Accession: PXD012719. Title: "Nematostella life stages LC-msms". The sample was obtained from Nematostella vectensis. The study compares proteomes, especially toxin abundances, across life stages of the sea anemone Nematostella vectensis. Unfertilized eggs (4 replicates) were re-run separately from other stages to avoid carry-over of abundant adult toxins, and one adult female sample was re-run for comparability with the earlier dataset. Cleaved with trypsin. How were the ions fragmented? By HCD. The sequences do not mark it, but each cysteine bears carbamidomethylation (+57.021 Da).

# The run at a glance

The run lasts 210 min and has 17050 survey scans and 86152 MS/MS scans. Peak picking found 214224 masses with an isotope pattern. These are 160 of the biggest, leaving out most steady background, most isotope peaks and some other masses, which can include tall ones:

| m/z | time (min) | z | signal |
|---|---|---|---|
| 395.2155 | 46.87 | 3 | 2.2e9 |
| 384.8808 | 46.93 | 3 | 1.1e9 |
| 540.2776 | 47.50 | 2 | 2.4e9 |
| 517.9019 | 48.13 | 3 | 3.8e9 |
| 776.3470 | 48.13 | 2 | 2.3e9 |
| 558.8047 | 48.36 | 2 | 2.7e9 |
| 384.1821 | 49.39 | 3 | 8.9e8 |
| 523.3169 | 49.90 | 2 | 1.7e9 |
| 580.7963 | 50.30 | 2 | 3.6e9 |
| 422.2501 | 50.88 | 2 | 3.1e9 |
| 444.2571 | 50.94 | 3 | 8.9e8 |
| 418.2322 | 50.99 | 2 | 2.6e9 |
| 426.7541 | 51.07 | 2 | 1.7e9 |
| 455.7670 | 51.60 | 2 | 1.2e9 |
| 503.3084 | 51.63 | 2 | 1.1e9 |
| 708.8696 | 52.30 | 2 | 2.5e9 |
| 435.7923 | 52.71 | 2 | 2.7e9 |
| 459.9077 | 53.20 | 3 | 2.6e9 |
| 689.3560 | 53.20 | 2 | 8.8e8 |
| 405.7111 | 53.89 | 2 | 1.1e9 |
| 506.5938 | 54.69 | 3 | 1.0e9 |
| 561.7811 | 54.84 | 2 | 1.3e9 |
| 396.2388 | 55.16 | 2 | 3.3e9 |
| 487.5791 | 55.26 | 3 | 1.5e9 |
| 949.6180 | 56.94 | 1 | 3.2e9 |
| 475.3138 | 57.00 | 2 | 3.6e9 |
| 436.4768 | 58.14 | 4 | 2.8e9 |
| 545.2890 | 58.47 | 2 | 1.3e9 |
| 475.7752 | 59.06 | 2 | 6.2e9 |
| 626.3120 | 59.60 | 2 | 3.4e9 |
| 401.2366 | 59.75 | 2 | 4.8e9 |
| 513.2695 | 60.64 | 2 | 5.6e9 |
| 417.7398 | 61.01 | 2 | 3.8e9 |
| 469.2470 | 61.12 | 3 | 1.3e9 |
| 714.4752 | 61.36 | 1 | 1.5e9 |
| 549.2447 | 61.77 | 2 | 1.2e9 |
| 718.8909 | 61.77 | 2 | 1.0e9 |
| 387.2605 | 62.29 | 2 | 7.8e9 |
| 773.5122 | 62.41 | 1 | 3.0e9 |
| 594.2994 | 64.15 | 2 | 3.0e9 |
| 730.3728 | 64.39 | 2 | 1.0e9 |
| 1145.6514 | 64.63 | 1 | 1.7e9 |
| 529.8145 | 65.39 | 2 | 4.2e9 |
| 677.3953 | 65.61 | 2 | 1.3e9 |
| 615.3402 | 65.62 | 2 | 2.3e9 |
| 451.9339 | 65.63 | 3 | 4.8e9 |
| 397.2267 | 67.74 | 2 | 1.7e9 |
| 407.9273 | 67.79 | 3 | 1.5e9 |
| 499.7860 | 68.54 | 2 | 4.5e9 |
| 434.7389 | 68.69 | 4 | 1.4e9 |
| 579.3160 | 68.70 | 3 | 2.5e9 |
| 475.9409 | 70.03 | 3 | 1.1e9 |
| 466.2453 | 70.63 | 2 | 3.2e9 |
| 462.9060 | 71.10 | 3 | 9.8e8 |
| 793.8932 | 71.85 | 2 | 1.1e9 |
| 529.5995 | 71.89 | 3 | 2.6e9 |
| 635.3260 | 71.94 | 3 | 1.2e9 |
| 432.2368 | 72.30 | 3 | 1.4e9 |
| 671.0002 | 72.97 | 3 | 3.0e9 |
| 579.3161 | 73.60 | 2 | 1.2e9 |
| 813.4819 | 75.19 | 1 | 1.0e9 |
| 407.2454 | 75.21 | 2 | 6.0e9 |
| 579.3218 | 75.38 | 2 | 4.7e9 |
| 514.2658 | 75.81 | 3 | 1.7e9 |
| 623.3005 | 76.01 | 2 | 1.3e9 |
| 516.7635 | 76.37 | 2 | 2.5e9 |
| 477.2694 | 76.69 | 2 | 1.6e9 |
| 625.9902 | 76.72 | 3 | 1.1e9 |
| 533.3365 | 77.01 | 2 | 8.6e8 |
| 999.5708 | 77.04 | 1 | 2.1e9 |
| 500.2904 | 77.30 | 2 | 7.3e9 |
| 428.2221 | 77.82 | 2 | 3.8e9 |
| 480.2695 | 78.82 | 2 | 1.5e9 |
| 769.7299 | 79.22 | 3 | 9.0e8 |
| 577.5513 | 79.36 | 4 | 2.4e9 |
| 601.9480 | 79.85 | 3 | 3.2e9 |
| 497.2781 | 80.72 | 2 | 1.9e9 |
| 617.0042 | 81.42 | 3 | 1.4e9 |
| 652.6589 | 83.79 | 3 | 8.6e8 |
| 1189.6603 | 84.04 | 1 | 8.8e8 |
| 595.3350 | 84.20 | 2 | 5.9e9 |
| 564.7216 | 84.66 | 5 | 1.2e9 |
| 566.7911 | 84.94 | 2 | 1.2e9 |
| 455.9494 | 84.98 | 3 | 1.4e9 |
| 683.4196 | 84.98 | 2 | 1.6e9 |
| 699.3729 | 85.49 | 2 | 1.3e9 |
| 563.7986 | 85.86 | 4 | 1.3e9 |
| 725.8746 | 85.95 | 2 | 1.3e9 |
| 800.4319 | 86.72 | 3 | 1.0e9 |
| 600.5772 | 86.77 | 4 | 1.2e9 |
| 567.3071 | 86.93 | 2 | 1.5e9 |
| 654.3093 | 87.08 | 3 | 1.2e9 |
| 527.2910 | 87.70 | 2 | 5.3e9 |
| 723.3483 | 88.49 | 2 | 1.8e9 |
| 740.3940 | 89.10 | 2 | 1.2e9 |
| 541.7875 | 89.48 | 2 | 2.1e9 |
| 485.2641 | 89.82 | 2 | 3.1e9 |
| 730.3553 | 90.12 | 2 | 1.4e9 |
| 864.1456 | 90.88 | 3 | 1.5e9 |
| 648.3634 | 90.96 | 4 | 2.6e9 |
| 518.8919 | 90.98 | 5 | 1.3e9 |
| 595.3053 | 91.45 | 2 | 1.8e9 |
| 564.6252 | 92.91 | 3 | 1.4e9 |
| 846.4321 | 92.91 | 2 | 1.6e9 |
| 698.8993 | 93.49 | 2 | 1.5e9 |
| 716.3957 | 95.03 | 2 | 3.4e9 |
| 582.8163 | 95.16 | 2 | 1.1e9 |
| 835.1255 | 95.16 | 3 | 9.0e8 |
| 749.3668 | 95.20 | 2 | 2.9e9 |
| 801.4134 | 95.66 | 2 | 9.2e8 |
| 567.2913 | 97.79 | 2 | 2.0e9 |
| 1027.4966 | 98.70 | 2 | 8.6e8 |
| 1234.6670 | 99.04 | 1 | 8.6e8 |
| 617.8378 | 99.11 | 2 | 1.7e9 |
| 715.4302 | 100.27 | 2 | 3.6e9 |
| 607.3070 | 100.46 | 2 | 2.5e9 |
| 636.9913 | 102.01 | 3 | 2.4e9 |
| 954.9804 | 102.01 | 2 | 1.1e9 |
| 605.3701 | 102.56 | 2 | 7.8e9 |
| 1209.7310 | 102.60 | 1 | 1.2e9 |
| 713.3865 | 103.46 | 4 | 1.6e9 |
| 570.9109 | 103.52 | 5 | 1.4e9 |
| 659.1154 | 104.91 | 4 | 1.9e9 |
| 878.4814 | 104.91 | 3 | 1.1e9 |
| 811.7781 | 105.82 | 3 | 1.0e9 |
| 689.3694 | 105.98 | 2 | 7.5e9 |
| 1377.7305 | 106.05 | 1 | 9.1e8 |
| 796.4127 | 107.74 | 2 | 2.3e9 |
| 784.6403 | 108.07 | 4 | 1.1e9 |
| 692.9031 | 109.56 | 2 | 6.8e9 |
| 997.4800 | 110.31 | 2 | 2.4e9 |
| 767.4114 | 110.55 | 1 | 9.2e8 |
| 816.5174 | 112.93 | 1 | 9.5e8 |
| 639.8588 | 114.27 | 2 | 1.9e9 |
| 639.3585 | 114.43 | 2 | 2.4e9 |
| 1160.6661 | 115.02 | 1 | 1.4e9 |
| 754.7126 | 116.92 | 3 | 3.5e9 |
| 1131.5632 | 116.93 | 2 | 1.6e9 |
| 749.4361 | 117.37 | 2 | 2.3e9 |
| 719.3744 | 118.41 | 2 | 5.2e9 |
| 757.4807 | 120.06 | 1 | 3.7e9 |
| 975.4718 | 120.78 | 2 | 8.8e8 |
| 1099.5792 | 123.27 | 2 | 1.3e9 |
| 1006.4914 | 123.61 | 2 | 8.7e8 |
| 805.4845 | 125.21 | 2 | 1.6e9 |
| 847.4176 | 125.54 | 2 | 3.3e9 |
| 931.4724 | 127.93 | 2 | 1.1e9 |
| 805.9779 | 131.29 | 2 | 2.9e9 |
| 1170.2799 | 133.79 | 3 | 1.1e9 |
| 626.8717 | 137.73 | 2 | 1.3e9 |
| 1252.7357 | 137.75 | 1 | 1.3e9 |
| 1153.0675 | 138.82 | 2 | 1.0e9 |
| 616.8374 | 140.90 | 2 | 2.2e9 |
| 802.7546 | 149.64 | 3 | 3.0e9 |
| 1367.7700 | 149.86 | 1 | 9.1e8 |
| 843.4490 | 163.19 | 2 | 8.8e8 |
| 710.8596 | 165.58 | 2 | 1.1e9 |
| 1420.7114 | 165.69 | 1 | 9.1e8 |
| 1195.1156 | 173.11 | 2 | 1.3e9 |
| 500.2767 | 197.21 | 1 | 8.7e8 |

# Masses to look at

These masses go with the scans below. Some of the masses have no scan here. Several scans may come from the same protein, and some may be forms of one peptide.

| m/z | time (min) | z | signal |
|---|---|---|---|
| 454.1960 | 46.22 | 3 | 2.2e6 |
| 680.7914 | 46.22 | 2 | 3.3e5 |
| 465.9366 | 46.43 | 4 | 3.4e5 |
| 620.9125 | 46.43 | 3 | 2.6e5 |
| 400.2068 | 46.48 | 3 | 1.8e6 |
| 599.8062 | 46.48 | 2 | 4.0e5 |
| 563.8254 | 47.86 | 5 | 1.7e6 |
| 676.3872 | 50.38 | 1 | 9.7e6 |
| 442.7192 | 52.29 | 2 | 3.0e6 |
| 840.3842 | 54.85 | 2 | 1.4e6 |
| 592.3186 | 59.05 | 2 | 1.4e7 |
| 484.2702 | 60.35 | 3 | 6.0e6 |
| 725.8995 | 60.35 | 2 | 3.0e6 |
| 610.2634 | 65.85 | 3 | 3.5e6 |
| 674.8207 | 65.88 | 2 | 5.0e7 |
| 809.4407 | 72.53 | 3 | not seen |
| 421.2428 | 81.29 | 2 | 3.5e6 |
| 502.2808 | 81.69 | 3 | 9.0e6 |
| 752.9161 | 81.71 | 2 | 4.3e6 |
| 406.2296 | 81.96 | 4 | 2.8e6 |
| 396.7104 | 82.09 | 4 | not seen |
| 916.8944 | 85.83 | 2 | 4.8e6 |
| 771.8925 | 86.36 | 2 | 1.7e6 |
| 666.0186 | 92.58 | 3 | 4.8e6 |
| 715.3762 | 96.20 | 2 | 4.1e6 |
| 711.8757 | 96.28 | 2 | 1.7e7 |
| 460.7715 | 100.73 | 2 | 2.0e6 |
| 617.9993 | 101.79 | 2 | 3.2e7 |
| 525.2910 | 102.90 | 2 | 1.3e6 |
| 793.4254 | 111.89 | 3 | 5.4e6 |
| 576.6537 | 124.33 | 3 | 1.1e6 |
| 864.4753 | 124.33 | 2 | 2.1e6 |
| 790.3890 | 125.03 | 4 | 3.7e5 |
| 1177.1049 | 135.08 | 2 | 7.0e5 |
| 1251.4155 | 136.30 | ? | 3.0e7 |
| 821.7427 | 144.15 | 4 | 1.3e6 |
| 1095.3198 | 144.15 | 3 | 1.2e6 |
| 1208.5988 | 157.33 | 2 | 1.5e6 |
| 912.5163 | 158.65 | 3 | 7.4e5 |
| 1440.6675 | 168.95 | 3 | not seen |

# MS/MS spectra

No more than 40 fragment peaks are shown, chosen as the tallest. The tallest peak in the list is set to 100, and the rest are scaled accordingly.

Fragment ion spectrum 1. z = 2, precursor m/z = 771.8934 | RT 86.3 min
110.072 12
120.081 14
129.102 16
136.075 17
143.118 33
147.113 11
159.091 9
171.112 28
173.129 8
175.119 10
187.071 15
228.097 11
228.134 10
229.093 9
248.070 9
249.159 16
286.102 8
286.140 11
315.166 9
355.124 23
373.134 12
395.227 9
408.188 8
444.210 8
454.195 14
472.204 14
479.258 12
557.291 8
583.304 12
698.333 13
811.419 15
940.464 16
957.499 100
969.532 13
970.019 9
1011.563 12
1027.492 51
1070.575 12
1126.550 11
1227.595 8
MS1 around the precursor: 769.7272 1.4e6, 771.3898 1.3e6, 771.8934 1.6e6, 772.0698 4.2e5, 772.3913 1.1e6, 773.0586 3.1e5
First choice: EGGEVIPGSVEALER picked at isotope +1
How sure: highly likely
From: Phospholysine phosphohistidine inorganic pyrophosphate phosphatase (NEMVEDRAFT_v1g190669, A7SK19)
Fragment matches: 175.119 = y1, 187.071 = b2, 286.140 = internal GEV, 355.124 = b4-H2O, 373.134 = b4, 444.210 = a5, 454.195 = b5-H2O, 472.204 = b5, 479.258 = y9^2, 957.499 = y9, 1070.575 = y10

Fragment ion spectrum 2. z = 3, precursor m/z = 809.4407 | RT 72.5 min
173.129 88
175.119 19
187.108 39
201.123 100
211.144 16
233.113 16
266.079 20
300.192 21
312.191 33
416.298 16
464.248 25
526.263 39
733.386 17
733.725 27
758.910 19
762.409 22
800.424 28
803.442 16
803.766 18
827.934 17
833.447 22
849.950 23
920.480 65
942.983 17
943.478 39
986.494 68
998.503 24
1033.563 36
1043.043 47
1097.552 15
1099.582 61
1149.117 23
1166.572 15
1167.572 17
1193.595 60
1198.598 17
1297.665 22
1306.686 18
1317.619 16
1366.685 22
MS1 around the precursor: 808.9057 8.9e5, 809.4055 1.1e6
First choice: KVLISGEHLERPAGLAIDYSTR picked at isotope +1
How sure: highly likely
From: EGF-like domain-containing protein (NEMVEDRAFT_v1g96560, A7RXB8)
Fragment matches: 175.119 = y1, 211.144 = b2-NH3, 526.263 = y4, 733.386 = y20^3, 733.725 = y20^3+i, 803.442 = precursor-NH3^3, 849.950 = y15^2, 920.480 = y8-H2O, 942.983 = y17^2, 943.478 = y17^2+i, 986.494 = y18^2, 1043.043 = y19^2, 1099.582 = y20^2, 1149.117 = y21^2

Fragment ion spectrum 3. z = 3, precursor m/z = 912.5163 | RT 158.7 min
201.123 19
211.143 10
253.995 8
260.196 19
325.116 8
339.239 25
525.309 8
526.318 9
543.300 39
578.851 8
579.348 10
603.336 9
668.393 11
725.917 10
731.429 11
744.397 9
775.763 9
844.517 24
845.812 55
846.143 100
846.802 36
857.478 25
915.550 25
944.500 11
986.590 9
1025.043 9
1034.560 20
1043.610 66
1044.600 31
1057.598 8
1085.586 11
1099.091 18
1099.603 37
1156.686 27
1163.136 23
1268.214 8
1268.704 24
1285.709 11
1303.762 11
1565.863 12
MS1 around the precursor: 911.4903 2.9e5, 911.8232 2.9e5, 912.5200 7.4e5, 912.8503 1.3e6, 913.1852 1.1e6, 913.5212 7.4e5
First choice: not identified

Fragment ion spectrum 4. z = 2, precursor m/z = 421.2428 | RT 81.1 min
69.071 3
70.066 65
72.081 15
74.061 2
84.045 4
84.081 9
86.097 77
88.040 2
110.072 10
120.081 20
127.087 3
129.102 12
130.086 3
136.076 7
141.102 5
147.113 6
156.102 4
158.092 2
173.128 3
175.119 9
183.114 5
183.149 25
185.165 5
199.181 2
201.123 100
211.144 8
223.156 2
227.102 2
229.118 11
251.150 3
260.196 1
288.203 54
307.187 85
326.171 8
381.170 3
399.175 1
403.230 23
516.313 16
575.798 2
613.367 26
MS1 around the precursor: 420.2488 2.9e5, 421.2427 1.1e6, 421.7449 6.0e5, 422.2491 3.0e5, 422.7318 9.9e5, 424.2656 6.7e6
First choice: none found

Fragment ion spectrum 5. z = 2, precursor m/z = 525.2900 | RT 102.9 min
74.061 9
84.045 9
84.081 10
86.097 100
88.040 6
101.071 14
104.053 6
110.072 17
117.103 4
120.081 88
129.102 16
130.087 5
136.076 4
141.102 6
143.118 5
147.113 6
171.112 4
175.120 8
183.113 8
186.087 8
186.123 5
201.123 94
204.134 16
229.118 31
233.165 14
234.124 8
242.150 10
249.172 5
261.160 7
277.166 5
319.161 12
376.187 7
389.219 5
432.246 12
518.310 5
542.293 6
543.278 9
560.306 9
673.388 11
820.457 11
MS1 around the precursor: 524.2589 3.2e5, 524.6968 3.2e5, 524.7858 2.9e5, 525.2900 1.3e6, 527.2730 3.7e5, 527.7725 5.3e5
First choice: DLFLQLDGK picked at isotope +1
How sure: almost certain
From: EGF-like domain-containing protein (NEMVEDRAFT_v1g96560, A7RXB8)
Fragment matches: 84.045 = imm Q-NH3, 84.081 = imm K-NH3, 86.097 = imm L/I, 88.040 = a1, 101.071 = imm Q, 120.081 = imm F, 129.102 = y1-H2O, 130.087 = y1-NH3, 147.113 = y1, 186.123 = y2-H2O, 201.123 = a2, 204.134 = y2, 229.118 = b2, 233.165 = internal LF-CO, 242.150 = internal LQ, 261.160 = internal LF, 319.161 = y3, 376.187 = b3, 389.219 = internal FLQ, 432.246 = y4, 542.293 = y5-H2O, 543.278 = y5-NH3, 560.306 = y5, 673.388 = y6, 820.457 = y7

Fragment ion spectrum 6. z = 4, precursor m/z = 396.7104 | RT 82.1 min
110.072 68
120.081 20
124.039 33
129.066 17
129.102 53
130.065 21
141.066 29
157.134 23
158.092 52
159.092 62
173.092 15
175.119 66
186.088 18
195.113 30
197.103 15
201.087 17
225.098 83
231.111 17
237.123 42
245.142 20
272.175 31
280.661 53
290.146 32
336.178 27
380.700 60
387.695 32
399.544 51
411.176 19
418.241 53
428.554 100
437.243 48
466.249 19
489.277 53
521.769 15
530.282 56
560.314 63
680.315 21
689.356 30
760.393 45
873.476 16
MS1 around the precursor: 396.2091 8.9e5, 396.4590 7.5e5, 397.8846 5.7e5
First choice: NALSHWLAEAAKDR picked at isotope +2
How sure: almost certain
From: Nuclear pore complex protein Nup98-Nup96 (NEMVEDRAFT_v1g103213, A7S3D3)
Fragment matches: 110.072 = imm H, 158.092 = a2, 159.092 = imm W, 173.092 = internal AE-CO, 175.119 = y1, 186.088 = b2, 197.103 = internal SH-CO, 201.087 = internal AE, 225.098 = internal SH, 245.142 = y4^2, 280.661 = y5^2, 290.146 = y2, 336.178 = y6-H2O^2, 380.700 = y7^2, 399.544 = y10^3, 411.176 = internal SHW, 418.241 = y3, 428.554 = y11^3, 437.243 = y8^2, 466.249 = y12^3, 489.277 = y4, 521.769 = y9-NH3^2, 530.282 = y9^2, 560.314 = y5, 689.356 = y6, 760.393 = y7, 873.476 = y8

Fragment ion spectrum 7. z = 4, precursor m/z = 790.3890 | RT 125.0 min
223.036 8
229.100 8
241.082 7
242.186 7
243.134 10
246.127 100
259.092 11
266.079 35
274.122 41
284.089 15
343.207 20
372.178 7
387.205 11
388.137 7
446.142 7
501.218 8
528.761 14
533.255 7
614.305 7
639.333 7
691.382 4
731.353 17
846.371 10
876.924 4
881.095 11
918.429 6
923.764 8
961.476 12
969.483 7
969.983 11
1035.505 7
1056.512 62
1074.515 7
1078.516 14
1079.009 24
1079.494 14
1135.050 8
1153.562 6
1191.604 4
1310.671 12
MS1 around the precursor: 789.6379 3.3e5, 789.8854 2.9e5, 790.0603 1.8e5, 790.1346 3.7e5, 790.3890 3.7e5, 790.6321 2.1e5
First choice: CLIEEELLSMGKFEEYKPLDCLDAPR picked at isotope +3
How sure: highly likely
From: DNA mismatch repair protein MutS-like N-terminal domain-containing protein (NEMVEDRAFT_v1g223231, A7T736)
Fragment matches: 241.082 = internal EE-H2O, 243.134 = internal IE, 246.127 = a2, 259.092 = internal EE, 274.122 = b2, 343.207 = y3, 372.178 = internal IEE, 387.205 = b3, 388.137 = internal EEE, 501.218 = internal IEEE, 528.761 = y9^2, 731.353 = y6, 846.371 = y7, 876.924 = y14^2, 923.764 = y23^3, 961.476 = y24^3, 969.483 = y16^2, 969.983 = y16^2+i, 1056.512 = y9, 1078.516 = y18^2, 1079.009 = y18^2+i, 1135.050 = y19^2, 1191.604 = y20^2

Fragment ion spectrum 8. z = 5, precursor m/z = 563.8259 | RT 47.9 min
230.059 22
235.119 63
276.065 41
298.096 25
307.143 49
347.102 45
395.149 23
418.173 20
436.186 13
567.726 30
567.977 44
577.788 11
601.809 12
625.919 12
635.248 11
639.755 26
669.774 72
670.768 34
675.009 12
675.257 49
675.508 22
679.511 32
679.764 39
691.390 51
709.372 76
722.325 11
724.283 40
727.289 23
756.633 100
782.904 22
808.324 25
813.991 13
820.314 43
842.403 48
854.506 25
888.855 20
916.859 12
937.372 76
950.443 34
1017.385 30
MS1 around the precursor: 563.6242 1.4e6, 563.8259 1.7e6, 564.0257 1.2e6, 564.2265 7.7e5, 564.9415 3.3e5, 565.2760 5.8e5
First choice: VCDATPHCPHGEDERNCDIDECK picked at isotope +1
How sure: almost certain
From: EGF-like domain-containing protein (NEMVEDRAFT_v1g96560, A7RXB8)
Fragment matches: 307.143 = y2, 347.102 = internal CDA, 395.149 = internal PHC, 418.173 = y3-H2O, 436.186 = y3, 625.919 = b16^3, 669.774 = y10^2, 724.283 = y17^3, 727.289 = y11^2, 756.633 = y18^3, 813.991 = y20^3, 820.314 = y13^2, 888.855 = y14^2, 937.372 = y15^2, 1017.385 = y16^2

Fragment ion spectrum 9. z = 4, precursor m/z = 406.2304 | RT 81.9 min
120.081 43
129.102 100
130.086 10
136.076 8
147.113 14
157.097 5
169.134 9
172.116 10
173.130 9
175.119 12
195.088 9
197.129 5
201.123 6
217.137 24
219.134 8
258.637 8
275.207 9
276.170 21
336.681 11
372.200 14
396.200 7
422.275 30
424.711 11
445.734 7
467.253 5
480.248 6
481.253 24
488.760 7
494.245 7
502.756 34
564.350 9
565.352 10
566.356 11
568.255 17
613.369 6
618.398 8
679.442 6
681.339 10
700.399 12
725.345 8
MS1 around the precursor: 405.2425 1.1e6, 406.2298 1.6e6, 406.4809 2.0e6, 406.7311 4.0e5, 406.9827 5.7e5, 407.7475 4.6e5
First choice: (+43.01)-IGHALHAFNPVFKK
How sure: more likely than not
From: Phytanoyl-CoA dioxygenase (NEMVEDRAFT_v1g164778, A7S038), if the peptide is right
Fragment matches: 120.081 = imm F, 129.102 = a1, 130.086 = y1-NH3, 147.113 = y1, 157.097 = b1, 169.134 = internal PV-CO, 195.088 = internal GH, 197.129 = internal PV, 275.207 = y2, 276.170 = internal FK, 336.681 = b6^2, 372.200 = b7^2, 422.275 = y3, 445.734 = b8^2, 494.245 = b9-NH3^2, 502.756 = b9^2, 618.398 = y5

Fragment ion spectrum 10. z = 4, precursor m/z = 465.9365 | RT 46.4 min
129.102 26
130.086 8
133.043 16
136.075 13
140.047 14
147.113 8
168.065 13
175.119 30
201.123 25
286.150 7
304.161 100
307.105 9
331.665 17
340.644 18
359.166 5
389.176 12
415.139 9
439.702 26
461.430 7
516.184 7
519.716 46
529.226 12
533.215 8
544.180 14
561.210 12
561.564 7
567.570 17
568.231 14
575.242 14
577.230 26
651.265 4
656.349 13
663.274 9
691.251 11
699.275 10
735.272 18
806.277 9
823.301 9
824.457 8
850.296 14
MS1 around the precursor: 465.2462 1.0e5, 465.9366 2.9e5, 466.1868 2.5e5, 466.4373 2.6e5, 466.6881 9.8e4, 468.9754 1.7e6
First choice: CDREFDCTDRSDER
How sure: almost certain
From: EGF-like domain-containing protein (NEMVEDRAFT_v1g96560, A7RXB8)
Fragment matches: 133.043 = a1, 175.119 = y1, 286.150 = y2-H2O, 304.161 = y2, 331.665 = y5^2, 359.166 = internal DRS, 389.176 = y6^2, 415.139 = b3-NH3, 439.702 = y7^2, 461.430 = precursor-H2O^4, 519.716 = y8^2, 529.226 = y12^3, 533.215 = a4, 544.180 = b4-NH3, 561.210 = b4, 567.570 = y13^3, 577.230 = y9^2, 691.251 = b5-NH3, 806.277 = b6-NH3, 823.301 = b6

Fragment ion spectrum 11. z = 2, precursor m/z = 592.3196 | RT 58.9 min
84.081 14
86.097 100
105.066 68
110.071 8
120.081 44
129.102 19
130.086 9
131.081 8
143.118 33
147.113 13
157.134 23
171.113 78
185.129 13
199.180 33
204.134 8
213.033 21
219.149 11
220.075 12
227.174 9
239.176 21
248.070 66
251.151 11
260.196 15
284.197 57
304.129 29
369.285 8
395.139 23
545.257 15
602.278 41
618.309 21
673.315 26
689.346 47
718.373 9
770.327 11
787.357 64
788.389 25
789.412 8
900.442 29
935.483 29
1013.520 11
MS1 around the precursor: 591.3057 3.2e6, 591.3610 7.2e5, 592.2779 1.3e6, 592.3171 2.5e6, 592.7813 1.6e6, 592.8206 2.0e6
First choice: VALINAGPDEGK
How sure: almost certain
From: Large ribosomal subunit protein eL14 (NEMVEDRAFT_v1g244001, A7SAM6)
Fragment matches: 84.081 = imm K-NH3, 86.097 = imm L/I, 129.102 = y1-H2O, 130.086 = y1-NH3, 143.118 = a2, 147.113 = y1, 157.134 = internal AL-CO, 171.113 = b2, 185.129 = internal AL, 199.180 = internal LI-CO, 204.134 = y2, 227.174 = internal LI, 284.197 = b3, 545.257 = y5, 602.278 = y6, 673.315 = y7, 770.327 = y8-NH3, 787.357 = y8, 900.442 = y9, 1013.520 = y10

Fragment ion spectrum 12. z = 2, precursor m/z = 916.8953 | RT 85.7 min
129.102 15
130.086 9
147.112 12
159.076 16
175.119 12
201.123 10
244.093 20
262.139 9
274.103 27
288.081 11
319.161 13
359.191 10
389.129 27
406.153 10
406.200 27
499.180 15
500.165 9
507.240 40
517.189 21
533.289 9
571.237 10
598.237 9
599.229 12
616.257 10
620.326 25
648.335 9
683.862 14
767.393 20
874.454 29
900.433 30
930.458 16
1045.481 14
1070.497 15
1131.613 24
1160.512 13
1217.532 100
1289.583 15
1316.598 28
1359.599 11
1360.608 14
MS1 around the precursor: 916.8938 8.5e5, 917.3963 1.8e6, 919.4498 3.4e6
First choice: TGDDQVGDDYFLTSGDK
How sure: almost certain
From: Phytanoyl-CoA dioxygenase (NEMVEDRAFT_v1g164778, A7S038)
Fragment matches: 129.102 = y1-H2O, 130.086 = y1-NH3, 147.112 = y1, 159.076 = b2, 244.093 = internal DQ, 262.139 = y2, 274.103 = b3, 288.081 = internal GDD, 319.161 = y3, 389.129 = b4, 499.180 = b5-H2O, 500.165 = b5-NH3, 507.240 = y5, 517.189 = b5, 599.229 = b6-NH3, 616.257 = b6, 620.326 = y6, 767.393 = y7, 930.458 = y8, 1045.481 = y9, 1160.512 = y10, 1217.532 = y11, 1316.598 = y12
Likely co-fragmented peptide: ISTGIASMGTSEYTGLDK/2 at m/z 915.94, with 201.123 = b2, 359.191 = b4, 533.289 = y5, 1070.497 = y10, 1359.599 = y13

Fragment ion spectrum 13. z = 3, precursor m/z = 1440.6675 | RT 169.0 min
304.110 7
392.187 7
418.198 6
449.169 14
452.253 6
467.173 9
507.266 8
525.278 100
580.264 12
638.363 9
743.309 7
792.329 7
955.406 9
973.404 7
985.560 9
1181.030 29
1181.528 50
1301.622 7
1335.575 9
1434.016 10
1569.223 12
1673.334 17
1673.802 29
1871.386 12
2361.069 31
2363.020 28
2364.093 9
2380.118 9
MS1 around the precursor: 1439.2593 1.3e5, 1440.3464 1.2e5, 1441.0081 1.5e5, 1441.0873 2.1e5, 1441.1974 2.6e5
First choice: DSTYLYTEPISAIGFWIPLEDCTTEN(+0.98)GCLWFIPGSHK picked at isotope +1
How sure: about even
From: Phytanoyl-CoA dioxygenase (NEMVEDRAFT_v1g164778, A7S038), if the peptide is right
Fragment matches: 304.110 = b3, 449.169 = b4-H2O, 467.173 = b4, 507.266 = y5-H2O, 525.278 = y5, 580.264 = b5, 638.363 = y6, 955.406 = b8-H2O, 973.404 = b8, 1181.528 = y20^2, 1301.622 = y11, 1673.802 = y29^2

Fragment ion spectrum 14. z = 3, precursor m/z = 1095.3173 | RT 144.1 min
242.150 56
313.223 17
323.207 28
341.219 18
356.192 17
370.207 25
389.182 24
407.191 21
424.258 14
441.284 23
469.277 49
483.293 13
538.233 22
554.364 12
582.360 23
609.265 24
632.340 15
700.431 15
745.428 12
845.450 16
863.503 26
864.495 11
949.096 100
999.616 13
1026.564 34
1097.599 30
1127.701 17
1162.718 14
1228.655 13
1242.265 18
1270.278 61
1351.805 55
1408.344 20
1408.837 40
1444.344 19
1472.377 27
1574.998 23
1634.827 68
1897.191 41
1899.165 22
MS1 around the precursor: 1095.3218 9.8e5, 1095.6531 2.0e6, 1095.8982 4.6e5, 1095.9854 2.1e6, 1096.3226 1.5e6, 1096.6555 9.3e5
First choice: GAIVGALYGSAAAALTPPKPAPTPLILQALTIVK
How sure: highly likely
From: NADH dehydrogenase [ubiquinone] 1 alpha subcomplex subunit 11 (NEMVEDRAFT_v1g247045, A7SS25)
Fragment matches: 242.150 = b3, 313.223 = a4, 323.207 = b4-H2O, 341.219 = b4, 424.258 = internal TPPK, 441.284 = a6, 469.277 = b6, 554.364 = a7, 582.360 = b7, 745.428 = b8, 949.096 = y18^2, 999.616 = y19^2, 1162.718 = y23^2, 1270.278 = y26^2, 1351.805 = y27^2, 1408.344 = y28^2, 1408.837 = y28^2+i, 1472.377 = y30^2, 1574.998 = y15, 1897.191 = y18

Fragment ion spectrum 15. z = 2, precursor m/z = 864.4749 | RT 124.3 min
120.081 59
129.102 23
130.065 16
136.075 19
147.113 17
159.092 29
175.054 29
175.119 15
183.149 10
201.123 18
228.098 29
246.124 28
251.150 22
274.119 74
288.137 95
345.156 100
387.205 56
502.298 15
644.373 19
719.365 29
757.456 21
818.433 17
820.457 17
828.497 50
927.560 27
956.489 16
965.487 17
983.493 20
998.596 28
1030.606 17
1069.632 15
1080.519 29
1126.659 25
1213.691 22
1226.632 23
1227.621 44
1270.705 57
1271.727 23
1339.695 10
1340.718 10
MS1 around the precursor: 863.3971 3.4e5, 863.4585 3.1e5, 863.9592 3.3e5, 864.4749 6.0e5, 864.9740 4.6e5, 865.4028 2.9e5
First choice: SWALGSGAAVALAAAAAAAK
How sure: almost certain
From: NADH dehydrogenase [ubiquinone] 1 alpha subcomplex subunit 11 (NEMVEDRAFT_v1g247045, A7SS25)
Fragment matches: 129.102 = y1-H2O, 147.113 = y1, 159.092 = imm W, 201.123 = y2-NH3, 246.124 = a2, 274.119 = b2, 345.156 = b3, 502.298 = y6, 644.373 = y8, 757.456 = y9, 828.497 = y10, 927.560 = y11, 998.596 = y12, 1069.632 = y13, 1126.659 = y14, 1213.691 = y15, 1270.705 = y16

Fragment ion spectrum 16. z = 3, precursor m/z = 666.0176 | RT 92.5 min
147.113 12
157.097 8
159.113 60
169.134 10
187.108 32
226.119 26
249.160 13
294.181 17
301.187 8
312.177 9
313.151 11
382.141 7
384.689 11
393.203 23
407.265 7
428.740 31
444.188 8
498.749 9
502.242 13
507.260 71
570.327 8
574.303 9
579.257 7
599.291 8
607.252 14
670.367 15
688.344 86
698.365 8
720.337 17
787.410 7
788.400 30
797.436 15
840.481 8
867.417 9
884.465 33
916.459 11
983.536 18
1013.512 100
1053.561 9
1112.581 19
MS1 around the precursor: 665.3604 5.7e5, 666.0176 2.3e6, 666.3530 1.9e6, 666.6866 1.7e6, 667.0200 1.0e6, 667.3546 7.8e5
First choice: SVAGMKNPVVPQSMYIFK
How sure: almost certain
From: Phytanoyl-CoA dioxygenase (NEMVEDRAFT_v1g164778, A7S038)
Fragment matches: 147.113 = y1, 159.113 = a2, 187.108 = b2, 226.119 = internal PQ, 294.181 = y2, 313.151 = internal PQS, 382.141 = internal SMY, 384.689 = b8-NH3^2, 393.203 = b8^2, 407.265 = y3, 444.188 = internal PQSM, 498.749 = y8-NH3^2, 507.260 = y8^2, 570.327 = y4, 574.303 = b6, 607.252 = internal PQSMY, 688.344 = b7, 720.337 = internal PQSMYI, 788.400 = y6, 884.465 = b9, 916.459 = y7, 983.536 = b10, 1013.512 = y8, 1112.581 = y9

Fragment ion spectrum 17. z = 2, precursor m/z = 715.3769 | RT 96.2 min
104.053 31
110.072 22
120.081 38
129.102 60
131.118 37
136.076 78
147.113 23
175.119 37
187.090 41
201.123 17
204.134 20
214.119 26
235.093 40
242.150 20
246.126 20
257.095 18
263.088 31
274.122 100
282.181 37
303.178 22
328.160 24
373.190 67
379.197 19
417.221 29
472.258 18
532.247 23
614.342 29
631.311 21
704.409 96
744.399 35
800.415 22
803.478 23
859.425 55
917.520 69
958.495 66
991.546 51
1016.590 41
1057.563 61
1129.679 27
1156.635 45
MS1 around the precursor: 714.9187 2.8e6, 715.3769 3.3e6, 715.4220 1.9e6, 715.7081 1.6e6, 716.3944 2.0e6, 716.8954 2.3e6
First choice: LCVVVDLVDQNR
How sure: almost certain
From: Large ribosomal subunit protein eL14 (NEMVEDRAFT_v1g244001, A7SAM6)
Fragment matches: 175.119 = y1, 246.126 = a2, 274.122 = b2, 373.190 = b3, 417.221 = y3, 472.258 = b4, 532.247 = y4, 631.311 = y5, 744.399 = y6, 859.425 = y7, 958.495 = y8, 1057.563 = y9, 1156.635 = y10

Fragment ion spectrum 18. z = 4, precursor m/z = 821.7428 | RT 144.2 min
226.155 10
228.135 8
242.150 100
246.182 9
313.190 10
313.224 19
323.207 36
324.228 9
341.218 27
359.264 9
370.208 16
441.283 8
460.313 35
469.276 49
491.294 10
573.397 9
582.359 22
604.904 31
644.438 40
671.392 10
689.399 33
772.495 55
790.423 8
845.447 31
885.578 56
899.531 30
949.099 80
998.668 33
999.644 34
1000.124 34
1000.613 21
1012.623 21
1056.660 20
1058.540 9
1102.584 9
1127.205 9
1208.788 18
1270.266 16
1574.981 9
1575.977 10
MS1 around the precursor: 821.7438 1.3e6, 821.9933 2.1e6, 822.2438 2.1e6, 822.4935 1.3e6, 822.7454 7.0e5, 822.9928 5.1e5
The same neutral mass as scan 14, at another charge and at about the same time. Recurring here: scan 14's b3, b4, b6, b7, y15, y18^2 and y26^2.
First choice: GAIVGALYGSAAAALTPPKPAPTPLILQALTIVK
How sure: almost certain
From: NADH dehydrogenase [ubiquinone] 1 alpha subcomplex subunit 11 (NEMVEDRAFT_v1g247045, A7SS25)
Fragment matches: 226.155 = internal PK, 228.135 = internal VGA, 242.150 = b3, 246.182 = y2, 313.190 = internal LQA, 313.224 = a4, 323.207 = b4-H2O, 324.228 = internal PLI, 341.218 = b4, 359.264 = y3, 441.283 = a6, 460.313 = y4, 469.276 = b6, 573.397 = y5, 582.359 = b7, 604.904 = y11^2, 644.438 = y6, 772.495 = y7, 885.578 = y8, 949.099 = y18^2, 998.668 = y9, 1102.584 = b13, 1127.205 = y22^2, 1208.788 = y11, 1270.266 = y26^2, 1574.981 = y15, 1575.977 = y15+i

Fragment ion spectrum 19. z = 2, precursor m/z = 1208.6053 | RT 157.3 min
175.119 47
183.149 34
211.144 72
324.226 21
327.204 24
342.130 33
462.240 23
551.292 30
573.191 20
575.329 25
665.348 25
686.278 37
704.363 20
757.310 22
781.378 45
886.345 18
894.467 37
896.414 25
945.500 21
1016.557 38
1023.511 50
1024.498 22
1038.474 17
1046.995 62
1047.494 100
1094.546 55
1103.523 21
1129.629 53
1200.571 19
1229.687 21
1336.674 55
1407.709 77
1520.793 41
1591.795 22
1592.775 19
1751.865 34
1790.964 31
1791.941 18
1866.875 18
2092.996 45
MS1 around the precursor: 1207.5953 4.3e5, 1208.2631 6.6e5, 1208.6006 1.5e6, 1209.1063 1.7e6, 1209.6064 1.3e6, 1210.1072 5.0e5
First choice: LPLPEDCALAELAELTENYVR
How sure: almost certain
From: Nuclear pore complex protein Nup98-Nup96 (NEMVEDRAFT_v1g103213, A7S3D3)
Fragment matches: 175.119 = y1, 183.149 = a2, 211.144 = b2, 324.226 = b3, 342.130 = internal PED, 551.292 = y4, 665.348 = b6, 686.278 = internal PEDCAL, 704.363 = y12^2, 781.378 = y6, 894.467 = y7, 896.414 = b8, 1023.511 = y8, 1038.474 = y18-NH3^2, 1046.995 = y18^2, 1047.494 = y18^2+i, 1094.546 = y9, 1103.523 = y19^2, 1336.674 = y11, 1407.709 = y12, 1520.793 = y13, 1751.865 = y15, 1866.875 = y16, 2092.996 = y18

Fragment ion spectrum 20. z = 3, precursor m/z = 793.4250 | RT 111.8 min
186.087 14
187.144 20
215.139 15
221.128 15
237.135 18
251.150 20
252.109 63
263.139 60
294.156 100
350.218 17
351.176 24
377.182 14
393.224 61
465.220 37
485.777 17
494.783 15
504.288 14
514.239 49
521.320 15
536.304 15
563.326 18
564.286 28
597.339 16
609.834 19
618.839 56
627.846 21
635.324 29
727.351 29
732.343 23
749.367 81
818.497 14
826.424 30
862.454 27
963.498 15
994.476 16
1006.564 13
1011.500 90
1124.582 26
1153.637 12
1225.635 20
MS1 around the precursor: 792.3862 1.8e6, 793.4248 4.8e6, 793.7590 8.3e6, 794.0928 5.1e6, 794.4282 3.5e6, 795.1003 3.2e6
First choice: VYSRFVEVGRVALIN(+0.98)AGPDEGK picked at isotope +1
How sure: less likely
Next best: VYSRFVEVGRVALINAGPDEGK picked at isotope +2 (less likely); SLDEEIRIVVRGQTNIGHEGR (less likely)
From: Large ribosomal subunit protein eL14 (NEMVEDRAFT_v1g244001, A7SAM6), if the peptide is right
Fragment matches for the first candidate: 263.139 = b2, 635.324 = b5-H2O, 963.498 = b8-NH3

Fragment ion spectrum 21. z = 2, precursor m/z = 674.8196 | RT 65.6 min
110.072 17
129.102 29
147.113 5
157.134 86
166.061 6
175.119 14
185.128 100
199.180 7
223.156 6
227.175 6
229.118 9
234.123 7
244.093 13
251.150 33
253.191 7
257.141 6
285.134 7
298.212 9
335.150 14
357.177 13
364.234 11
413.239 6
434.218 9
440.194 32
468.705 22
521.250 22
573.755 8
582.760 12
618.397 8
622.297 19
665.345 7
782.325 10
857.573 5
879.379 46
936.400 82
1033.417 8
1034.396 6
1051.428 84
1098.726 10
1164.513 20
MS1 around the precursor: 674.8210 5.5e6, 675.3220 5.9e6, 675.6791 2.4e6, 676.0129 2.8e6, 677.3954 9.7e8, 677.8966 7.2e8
First choice: ALIDGPCTSVCR
How sure: almost certain
From: Large ribosomal subunit protein eL14 (NEMVEDRAFT_v1g244001, A7SAM6)
Fragment matches: 157.134 = a2, 175.119 = y1, 185.128 = b2, 199.180 = internal LI-CO, 227.175 = internal LI, 229.118 = internal ID, 298.212 = b3, 335.150 = y2, 413.239 = b4, 434.218 = y3, 440.194 = y7^2, 468.705 = y8^2, 521.250 = y4, 573.755 = y10-H2O^2, 582.760 = y10^2, 622.297 = y5, 782.325 = y6, 879.379 = y7, 936.400 = y8, 1033.417 = y9-H2O, 1034.396 = y9-NH3, 1051.428 = y9, 1164.513 = y10

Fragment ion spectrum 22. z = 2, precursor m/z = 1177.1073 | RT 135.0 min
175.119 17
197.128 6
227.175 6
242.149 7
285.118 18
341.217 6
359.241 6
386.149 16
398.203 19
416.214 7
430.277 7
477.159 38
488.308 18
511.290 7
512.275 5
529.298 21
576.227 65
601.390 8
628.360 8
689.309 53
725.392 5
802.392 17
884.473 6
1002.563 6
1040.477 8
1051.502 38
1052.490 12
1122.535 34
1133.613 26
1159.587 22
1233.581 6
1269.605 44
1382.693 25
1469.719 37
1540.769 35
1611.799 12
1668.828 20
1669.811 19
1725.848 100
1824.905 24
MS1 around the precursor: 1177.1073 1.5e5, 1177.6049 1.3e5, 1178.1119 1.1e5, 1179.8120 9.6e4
First choice: NSTLLVGGAASLFAGTTCAMAAIR
How sure: almost certain
From: NADH dehydrogenase [ubiquinone] 1 alpha subcomplex subunit 11 (NEMVEDRAFT_v1g247045, A7SS25)
Fragment matches: 175.119 = y1, 227.175 = internal LL, 285.118 = b3-H2O, 359.241 = y3, 398.203 = b4-H2O, 416.214 = b4, 430.277 = y4, 511.290 = b5-H2O, 512.275 = b5-NH3, 529.298 = b5, 628.360 = b6, 725.392 = b8-NH3, 884.473 = b10, 1051.502 = y10, 1122.535 = y11, 1269.605 = y12, 1382.693 = y13, 1469.719 = y14, 1540.769 = y15, 1611.799 = y16, 1668.828 = y17, 1725.848 = y18, 1824.905 = y19

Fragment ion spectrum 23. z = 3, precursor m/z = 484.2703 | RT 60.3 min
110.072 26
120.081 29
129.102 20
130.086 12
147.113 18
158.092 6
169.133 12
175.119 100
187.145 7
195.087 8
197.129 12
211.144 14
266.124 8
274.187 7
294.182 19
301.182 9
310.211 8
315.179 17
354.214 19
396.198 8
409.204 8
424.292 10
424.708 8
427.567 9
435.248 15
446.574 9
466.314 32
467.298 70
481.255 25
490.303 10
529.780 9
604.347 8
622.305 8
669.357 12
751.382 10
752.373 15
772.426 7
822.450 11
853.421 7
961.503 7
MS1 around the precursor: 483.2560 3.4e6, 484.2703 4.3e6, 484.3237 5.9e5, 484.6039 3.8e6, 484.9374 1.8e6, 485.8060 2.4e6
First choice: IGHALHAFNPVFK
How sure: almost certain
From: Phytanoyl-CoA dioxygenase (NEMVEDRAFT_v1g164778, A7S038)
Fragment matches: 110.072 = imm H, 120.081 = imm F, 129.102 = y1-H2O, 130.086 = y1-NH3, 147.113 = y1, 197.129 = y3^2, 266.124 = internal GHA, 294.182 = y2, 315.179 = b6^2, 427.567 = y11^3, 446.574 = y12^3, 481.255 = b9^2, 490.303 = y4, 529.780 = b10^2, 604.347 = y5, 669.357 = y12^2, 822.450 = y7, 961.503 = b9

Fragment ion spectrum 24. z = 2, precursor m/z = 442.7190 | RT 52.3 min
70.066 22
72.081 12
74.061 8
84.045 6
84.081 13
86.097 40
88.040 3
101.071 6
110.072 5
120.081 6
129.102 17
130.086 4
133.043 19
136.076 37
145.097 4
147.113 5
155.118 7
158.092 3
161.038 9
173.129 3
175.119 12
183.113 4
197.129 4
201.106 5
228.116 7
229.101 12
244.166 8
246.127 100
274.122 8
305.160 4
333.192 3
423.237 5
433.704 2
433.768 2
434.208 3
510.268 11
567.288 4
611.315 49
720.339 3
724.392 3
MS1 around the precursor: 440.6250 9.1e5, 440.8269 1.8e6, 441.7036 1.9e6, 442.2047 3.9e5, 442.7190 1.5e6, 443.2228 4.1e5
First choice: CITSTFR
How sure: almost certain
From: EGF-like domain-containing protein (NEMVEDRAFT_v1g96560, A7RXB8)
Fragment matches: 74.061 = imm T, 86.097 = imm L/I, 120.081 = imm F, 133.043 = a1, 158.092 = y1-NH3, 175.119 = y1, 246.127 = a2, 274.122 = b2, 305.160 = y2-NH3, 423.237 = y3, 434.208 = precursor-NH3^2, 510.268 = y4, 611.315 = y5, 724.392 = y6

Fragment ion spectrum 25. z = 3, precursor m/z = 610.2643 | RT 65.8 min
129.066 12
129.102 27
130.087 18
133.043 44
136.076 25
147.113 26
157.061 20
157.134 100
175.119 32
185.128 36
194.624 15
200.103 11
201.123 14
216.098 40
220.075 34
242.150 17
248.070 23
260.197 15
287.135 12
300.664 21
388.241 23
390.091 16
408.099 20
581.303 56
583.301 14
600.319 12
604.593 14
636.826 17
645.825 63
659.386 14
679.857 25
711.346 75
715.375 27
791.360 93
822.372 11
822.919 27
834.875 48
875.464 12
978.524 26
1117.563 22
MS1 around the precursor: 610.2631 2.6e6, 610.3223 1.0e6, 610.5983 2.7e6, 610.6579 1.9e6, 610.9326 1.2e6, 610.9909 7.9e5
First choice: CSCMEGYVLEPDGRR
How sure: almost certain
From: EGF-like domain-containing protein (NEMVEDRAFT_v1g96560, A7RXB8)
Fragment matches: 133.043 = a1, 136.076 = imm Y, 175.119 = y1, 194.624 = y3^2, 220.075 = a2, 248.070 = b2, 300.664 = y5^2, 388.241 = y3, 390.091 = b3-H2O, 408.099 = b3, 581.303 = y10^2, 600.319 = y5, 604.593 = precursor-NH3^3, 645.825 = y11^2, 711.346 = y12^2, 791.360 = y13^2, 834.875 = y14^2

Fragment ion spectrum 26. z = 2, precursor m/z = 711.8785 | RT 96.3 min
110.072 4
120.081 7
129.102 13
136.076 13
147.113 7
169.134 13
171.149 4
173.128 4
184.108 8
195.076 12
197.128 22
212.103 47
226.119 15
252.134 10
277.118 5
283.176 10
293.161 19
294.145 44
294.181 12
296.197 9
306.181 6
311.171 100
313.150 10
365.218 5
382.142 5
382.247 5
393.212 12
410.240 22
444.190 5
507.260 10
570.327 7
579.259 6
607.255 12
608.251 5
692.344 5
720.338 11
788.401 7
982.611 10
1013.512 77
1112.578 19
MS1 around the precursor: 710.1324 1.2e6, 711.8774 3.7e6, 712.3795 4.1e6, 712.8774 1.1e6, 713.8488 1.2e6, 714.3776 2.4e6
Compared with scan 16, the neutral mass is about 573.29 Da lighter. Shared peaks include scan 16's y1, y2, y4, y6, y8, y8^2 and y9. Shifted by that mass: scan 16's b9 to 311.171 (b3 here), b10 to 410.240 (b4 here).
First choice: NPVVPQSMYIFK
How sure: almost certain
From: Phytanoyl-CoA dioxygenase (NEMVEDRAFT_v1g164778, A7S038)
Fragment matches: 120.081 = imm F, 129.102 = y1-H2O, 136.076 = imm Y, 147.113 = y1, 169.134 = internal PV-CO, 184.108 = a2, 195.076 = b2-NH3, 197.128 = internal PV, 212.103 = b2, 226.119 = internal PQ, 283.176 = a3, 293.161 = b3-H2O, 294.145 = b3-NH3, 294.181 = y2, 296.197 = internal PVV, 311.171 = b3, 313.150 = internal PQS, 382.142 = internal SMY, 382.247 = a4, 393.212 = b4-NH3, 410.240 = b4, 444.190 = internal PQSM, 507.260 = y8^2, 570.327 = y4, 607.255 = internal PQSMY, 720.338 = internal PQSMYI, 788.401 = y6, 1013.512 = y8, 1112.578 = y9

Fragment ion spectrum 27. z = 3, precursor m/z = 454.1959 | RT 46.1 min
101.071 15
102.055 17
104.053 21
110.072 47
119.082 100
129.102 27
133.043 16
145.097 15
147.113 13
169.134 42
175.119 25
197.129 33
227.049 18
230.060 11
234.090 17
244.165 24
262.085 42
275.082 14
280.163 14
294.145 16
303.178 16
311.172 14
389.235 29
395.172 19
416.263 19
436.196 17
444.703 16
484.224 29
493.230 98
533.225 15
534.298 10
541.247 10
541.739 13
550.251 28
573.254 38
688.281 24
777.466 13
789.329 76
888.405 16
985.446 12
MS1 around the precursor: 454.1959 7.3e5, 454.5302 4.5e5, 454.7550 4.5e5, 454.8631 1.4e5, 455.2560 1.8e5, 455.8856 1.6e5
First choice: TCNPVTDHTCR
How sure: almost certain
From: EGF-like domain-containing protein (NEMVEDRAFT_v1g96560, A7RXB8)
Fragment matches: 110.072 = imm H, 133.043 = imm C(cam), 169.134 = internal PV-CO, 175.119 = y1, 197.129 = internal PV, 234.090 = a2, 262.085 = b2, 275.082 = internal CN, 311.172 = internal NPV, 395.172 = y6^2, 436.196 = y3, 444.703 = y7^2, 484.224 = y8-H2O^2, 493.230 = y8^2, 541.247 = y9-H2O^2, 541.739 = y9-NH3^2, 550.251 = y9^2, 573.254 = y4, 688.281 = y5, 789.329 = y6, 888.405 = y7, 985.446 = y8

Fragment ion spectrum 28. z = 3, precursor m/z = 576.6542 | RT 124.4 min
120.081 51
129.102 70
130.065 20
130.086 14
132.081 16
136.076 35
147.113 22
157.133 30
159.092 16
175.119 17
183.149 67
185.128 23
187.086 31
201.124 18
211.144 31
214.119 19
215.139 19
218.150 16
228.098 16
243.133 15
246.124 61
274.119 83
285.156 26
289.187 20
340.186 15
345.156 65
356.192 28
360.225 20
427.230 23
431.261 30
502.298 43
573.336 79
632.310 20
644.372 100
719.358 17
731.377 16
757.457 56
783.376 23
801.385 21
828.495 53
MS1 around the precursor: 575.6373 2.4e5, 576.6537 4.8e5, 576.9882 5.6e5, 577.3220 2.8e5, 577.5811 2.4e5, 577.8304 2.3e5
Same neutral mass as scan 15, at another charge and at about the same time. The peaks in common include scan 15's b2, b3, y1, y6, y8, y9 and y10.
First choice: SWALGSGAAVALAAAAAAAK
How sure: almost certain
From: NADH dehydrogenase [ubiquinone] 1 alpha subcomplex subunit 11 (NEMVEDRAFT_v1g247045, A7SS25)
Fragment matches: 129.102 = y1-H2O, 130.086 = y1-NH3, 147.113 = y1, 157.133 = internal AL-CO, 159.092 = imm W, 185.128 = internal AL, 201.124 = y2-NH3, 214.119 = internal AAA, 218.150 = y2, 246.124 = a2, 274.119 = b2, 285.156 = internal AAAA, 289.187 = y3, 345.156 = b3, 360.225 = y4, 431.261 = y5, 502.298 = y6, 573.336 = y7, 644.372 = y8, 757.457 = y9, 783.376 = b9-H2O, 801.385 = b9, 828.495 = y10

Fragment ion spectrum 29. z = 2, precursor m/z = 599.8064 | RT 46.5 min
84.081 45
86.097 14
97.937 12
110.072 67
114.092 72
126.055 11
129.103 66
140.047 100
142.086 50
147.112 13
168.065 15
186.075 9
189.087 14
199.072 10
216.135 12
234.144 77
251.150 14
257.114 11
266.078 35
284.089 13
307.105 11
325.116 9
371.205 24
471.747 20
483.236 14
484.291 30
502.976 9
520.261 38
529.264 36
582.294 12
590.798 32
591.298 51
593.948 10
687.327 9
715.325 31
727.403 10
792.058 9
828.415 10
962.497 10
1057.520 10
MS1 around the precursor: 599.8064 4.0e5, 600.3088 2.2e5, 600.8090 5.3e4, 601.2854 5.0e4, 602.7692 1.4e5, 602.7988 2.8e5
First choice: (+42.01)-VDTNKDLHSK
How sure: almost certain
From: Phytanoyl-CoA dioxygenase (NEMVEDRAFT_v1g164778, A7S038)
Fragment matches: 84.081 = imm K-NH3, 86.097 = imm L/I, 110.072 = imm H, 114.092 = a1, 129.103 = y1-H2O, 142.086 = b1, 147.112 = y1, 216.135 = y2-H2O, 234.144 = y2, 251.150 = internal LH, 257.114 = b2, 371.205 = y3, 471.747 = y8^2, 483.236 = b8^2, 484.291 = y4, 520.261 = y9-H2O^2, 529.264 = y9^2, 582.294 = b5-H2O, 590.798 = precursor-H2O^2, 591.298 = precursor-NH3^2, 687.327 = a6, 715.325 = b6, 727.403 = y6, 828.415 = b7, 1057.520 = y9

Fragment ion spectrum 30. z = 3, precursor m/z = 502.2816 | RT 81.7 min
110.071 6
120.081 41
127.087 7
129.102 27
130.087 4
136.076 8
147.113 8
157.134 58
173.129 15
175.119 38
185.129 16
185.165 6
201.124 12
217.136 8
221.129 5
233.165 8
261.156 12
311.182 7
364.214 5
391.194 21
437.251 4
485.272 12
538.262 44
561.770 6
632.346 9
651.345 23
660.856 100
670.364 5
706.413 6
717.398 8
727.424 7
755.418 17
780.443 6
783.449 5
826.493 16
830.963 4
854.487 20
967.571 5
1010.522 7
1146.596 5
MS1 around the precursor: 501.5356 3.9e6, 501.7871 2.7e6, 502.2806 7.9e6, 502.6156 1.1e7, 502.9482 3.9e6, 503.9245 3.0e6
First choice: ALGPRPYVLFTDR
How sure: almost certain
From: EGF-like domain-containing protein (NEMVEDRAFT_v1g96560, A7RXB8)
Fragment matches: 120.081 = imm F, 136.076 = imm Y, 157.134 = a2, 175.119 = y1, 185.129 = b2, 311.182 = internal GPR, 391.194 = y3, 538.262 = y4, 632.346 = y10^2, 651.345 = y5, 660.856 = y11^2, 717.398 = y12^2, 727.424 = a7, 755.418 = b7, 826.493 = a8, 854.487 = b8, 967.571 = b9, 1010.522 = y8

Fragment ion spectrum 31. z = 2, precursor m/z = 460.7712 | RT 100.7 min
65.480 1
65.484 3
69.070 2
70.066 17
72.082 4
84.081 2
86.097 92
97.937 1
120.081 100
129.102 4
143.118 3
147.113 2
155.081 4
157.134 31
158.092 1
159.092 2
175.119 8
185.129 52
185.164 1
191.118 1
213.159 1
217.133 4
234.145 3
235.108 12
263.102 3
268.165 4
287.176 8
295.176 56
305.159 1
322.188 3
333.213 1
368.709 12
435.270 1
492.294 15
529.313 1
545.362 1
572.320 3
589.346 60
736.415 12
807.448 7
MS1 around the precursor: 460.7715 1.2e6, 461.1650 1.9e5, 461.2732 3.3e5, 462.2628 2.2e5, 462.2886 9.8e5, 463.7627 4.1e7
First choice: IAFPGIFR
How sure: almost certain
From: Nuclear pore complex protein Nup98-Nup96 (NEMVEDRAFT_v1g103213, A7S3D3)
Fragment matches: 70.066 = imm P, 86.097 = imm L/I, 120.081 = imm F, 155.081 = internal PG, 157.134 = a2, 158.092 = y1-NH3, 175.119 = y1, 185.129 = b2, 268.165 = internal PGI, 295.176 = y5^2, 305.159 = y2-NH3, 322.188 = y2, 368.709 = y6^2, 435.270 = y3, 492.294 = y4, 572.320 = y5-NH3, 589.346 = y5, 736.415 = y6, 807.448 = y7

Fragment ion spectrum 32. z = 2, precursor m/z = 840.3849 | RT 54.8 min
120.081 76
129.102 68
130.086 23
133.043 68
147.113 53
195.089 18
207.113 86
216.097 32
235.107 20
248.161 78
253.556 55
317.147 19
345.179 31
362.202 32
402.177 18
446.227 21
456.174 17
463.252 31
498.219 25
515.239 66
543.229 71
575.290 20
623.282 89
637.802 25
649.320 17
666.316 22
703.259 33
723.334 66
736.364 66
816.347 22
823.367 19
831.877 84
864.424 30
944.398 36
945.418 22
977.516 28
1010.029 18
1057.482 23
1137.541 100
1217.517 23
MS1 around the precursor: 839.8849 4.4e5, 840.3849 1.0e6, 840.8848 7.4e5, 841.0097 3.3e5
First choice: SFNGHCLQLCTNTK
How sure: almost certain
From: EGF-like domain-containing protein (NEMVEDRAFT_v1g96560, A7RXB8)
Fragment matches: 120.081 = imm F, 129.102 = y1-H2O, 130.086 = y1-NH3, 133.043 = imm C(cam), 147.113 = y1, 195.089 = internal GH, 207.113 = a2, 216.097 = internal TN, 235.107 = b2, 248.161 = y2, 317.147 = internal TNT, 345.179 = y3-NH3, 362.202 = y3, 402.177 = internal CLQ, 446.227 = y4-NH3, 463.252 = y4, 515.239 = a5, 543.229 = b5, 623.282 = y5, 637.802 = y10^2, 666.316 = y11^2, 703.259 = b6, 723.334 = y12^2, 736.364 = y6, 816.347 = b7, 831.877 = precursor-NH3^2, 864.424 = y7, 944.398 = b8, 977.516 = y8, 1057.482 = b9, 1137.541 = y9, 1217.517 = b10

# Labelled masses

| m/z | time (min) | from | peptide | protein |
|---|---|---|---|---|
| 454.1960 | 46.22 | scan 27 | TCNPVTDHTCR | EGF-like domain-containing protein (A7RXB8) |
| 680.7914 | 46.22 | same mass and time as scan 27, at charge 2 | TCNPVTDHTCR | EGF-like domain-containing protein (A7RXB8) |
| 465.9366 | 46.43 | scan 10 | CDREFDCTDRSDER | EGF-like domain-containing protein (A7RXB8) |
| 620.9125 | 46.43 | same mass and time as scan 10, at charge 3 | CDREFDCTDRSDER | EGF-like domain-containing protein (A7RXB8) |
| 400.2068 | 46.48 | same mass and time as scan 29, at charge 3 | (+42.01)-VDTNKDLHSK | Phytanoyl-CoA dioxygenase (A7S038) |
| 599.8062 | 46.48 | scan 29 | (+42.01)-VDTNKDLHSK | Phytanoyl-CoA dioxygenase (A7S038) |
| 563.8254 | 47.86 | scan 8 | VCDATPHCPHGEDERNCDIDECK picked at isotope +1 | EGF-like domain-containing protein (A7RXB8) |
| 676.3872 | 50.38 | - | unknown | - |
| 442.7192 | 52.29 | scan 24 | CITSTFR | EGF-like domain-containing protein (A7RXB8) |
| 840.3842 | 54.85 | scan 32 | SFNGHCLQLCTNTK | EGF-like domain-containing protein (A7RXB8) |
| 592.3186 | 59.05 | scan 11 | VALINAGPDEGK | Large ribosomal subunit protein eL14 (A7SAM6) |
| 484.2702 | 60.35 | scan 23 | IGHALHAFNPVFK | Phytanoyl-CoA dioxygenase (A7S038) |
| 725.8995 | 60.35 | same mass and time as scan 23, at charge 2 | IGHALHAFNPVFK | Phytanoyl-CoA dioxygenase (A7S038) |
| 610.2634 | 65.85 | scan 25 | CSCMEGYVLEPDGRR | EGF-like domain-containing protein (A7RXB8) |
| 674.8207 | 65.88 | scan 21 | ALIDGPCTSVCR | Large ribosomal subunit protein eL14 (A7SAM6) |
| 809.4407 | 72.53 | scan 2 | KVLISGEHLERPAGLAIDYSTR picked at isotope +1 | EGF-like domain-containing protein (A7RXB8) |
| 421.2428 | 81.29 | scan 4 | unknown | - |
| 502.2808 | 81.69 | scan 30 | ALGPRPYVLFTDR | EGF-like domain-containing protein (A7RXB8) |
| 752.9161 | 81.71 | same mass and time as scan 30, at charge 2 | ALGPRPYVLFTDR | EGF-like domain-containing protein (A7RXB8) |
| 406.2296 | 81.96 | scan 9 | (+43.01)-IGHALHAFNPVFKK (uncertain) | Phytanoyl-CoA dioxygenase (A7S038), if the peptide is right |
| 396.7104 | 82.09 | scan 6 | NALSHWLAEAAKDR picked at isotope +2 | Nuclear pore complex protein Nup98-Nup96 (A7S3D3) |
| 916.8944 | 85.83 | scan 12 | TGDDQVGDDYFLTSGDK | Phytanoyl-CoA dioxygenase (A7S038) |
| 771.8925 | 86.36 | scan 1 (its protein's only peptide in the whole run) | EGGEVIPGSVEALER picked at isotope +1 | Phospholysine phosphohistidine inorganic pyrophosphate phosphatase (A7SK19) (rests on one peptide) |
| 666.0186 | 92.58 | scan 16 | SVAGMKNPVVPQSMYIFK | Phytanoyl-CoA dioxygenase (A7S038) |
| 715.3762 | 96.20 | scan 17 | LCVVVDLVDQNR | Large ribosomal subunit protein eL14 (A7SAM6) |
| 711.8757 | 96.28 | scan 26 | NPVVPQSMYIFK | Phytanoyl-CoA dioxygenase (A7S038) |
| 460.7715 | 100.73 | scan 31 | IAFPGIFR | Nuclear pore complex protein Nup98-Nup96 (A7S3D3) |
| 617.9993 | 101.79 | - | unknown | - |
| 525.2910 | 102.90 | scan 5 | DLFLQLDGK picked at isotope +1 | EGF-like domain-containing protein (A7RXB8) |
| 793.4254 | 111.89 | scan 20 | VYSRFVEVGRVALIN(+0.98)AGPDEGK picked at isotope +1 (only a guess) | Large ribosomal subunit protein eL14 (A7SAM6), if the peptide is right |
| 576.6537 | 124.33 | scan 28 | SWALGSGAAVALAAAAAAAK | NADH dehydrogenase [ubiquinone] 1 alpha subcomplex subunit 11 (A7SS25) |
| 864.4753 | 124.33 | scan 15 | SWALGSGAAVALAAAAAAAK | NADH dehydrogenase [ubiquinone] 1 alpha subcomplex subunit 11 (A7SS25) |
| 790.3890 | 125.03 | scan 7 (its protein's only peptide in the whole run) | CLIEEELLSMGKFEEYKPLDCLDAPR picked at isotope +3 | DNA mismatch repair protein MutS-like N-terminal domain-containing protein (A7T736) (rests on one peptide) |
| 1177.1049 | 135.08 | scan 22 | NSTLLVGGAASLFAGTTCAMAAIR | NADH dehydrogenase [ubiquinone] 1 alpha subcomplex subunit 11 (A7SS25) |
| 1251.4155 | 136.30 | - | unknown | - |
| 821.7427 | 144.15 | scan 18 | GAIVGALYGSAAAALTPPKPAPTPLILQALTIVK | NADH dehydrogenase [ubiquinone] 1 alpha subcomplex subunit 11 (A7SS25) |
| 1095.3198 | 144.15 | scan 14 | GAIVGALYGSAAAALTPPKPAPTPLILQALTIVK | NADH dehydrogenase [ubiquinone] 1 alpha subcomplex subunit 11 (A7SS25) |
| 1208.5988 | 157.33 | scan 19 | LPLPEDCALAELAELTENYVR | Nuclear pore complex protein Nup98-Nup96 (A7S3D3) |
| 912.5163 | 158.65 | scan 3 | unknown | - |
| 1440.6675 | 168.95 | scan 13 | DSTYLYTEPISAIGFWIPLEDCTTEN(+0.98)GCLWFIPGSHK picked at isotope +1 (uncertain) | Phytanoyl-CoA dioxygenase (A7S038), if the peptide is right |

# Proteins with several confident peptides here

- Scans 2, 5, 8, 10, 24, 25, 27, 30 and 32: 9 peptides of EGF-like domain-containing protein (NEMVEDRAFT_v1g96560, A7RXB8). These scans cover residues 51-71, 119-129, 272-308, 353-367, 370-382, 526-547 and 664-672 of its 678 residues.
- Scans 6, 19 and 31: 3 peptides of Nuclear pore complex protein Nup98-Nup96 (NEMVEDRAFT_v1g103213, A7S3D3). These scans cover residues 296-303, 569-582 and 1072-1092 of its 1097 residues.
- Scans 11, 17 and 21: 3 peptides of Large ribosomal subunit protein eL14 (NEMVEDRAFT_v1g244001, A7SAM6). These scans cover residues 12-47 of its 136 residues. Scan 20 may belong here too.
- Scans 12, 16, 23, 26 and 29: 5 peptides of Phytanoyl-CoA dioxygenase (NEMVEDRAFT_v1g164778, A7S038). These scans cover residues 2-11, 55-71, 98-110 and 124-141 of its 275 residues. Scans 9 and 13 may belong here too.
- Scans 14, 15, 18, 22 and 28: 3 peptides of NADH dehydrogenase [ubiquinone] 1 alpha subcomplex subunit 11 (NEMVEDRAFT_v1g247045, A7SS25). These scans cover residues 28-85 and 110-129 of its 145 residues.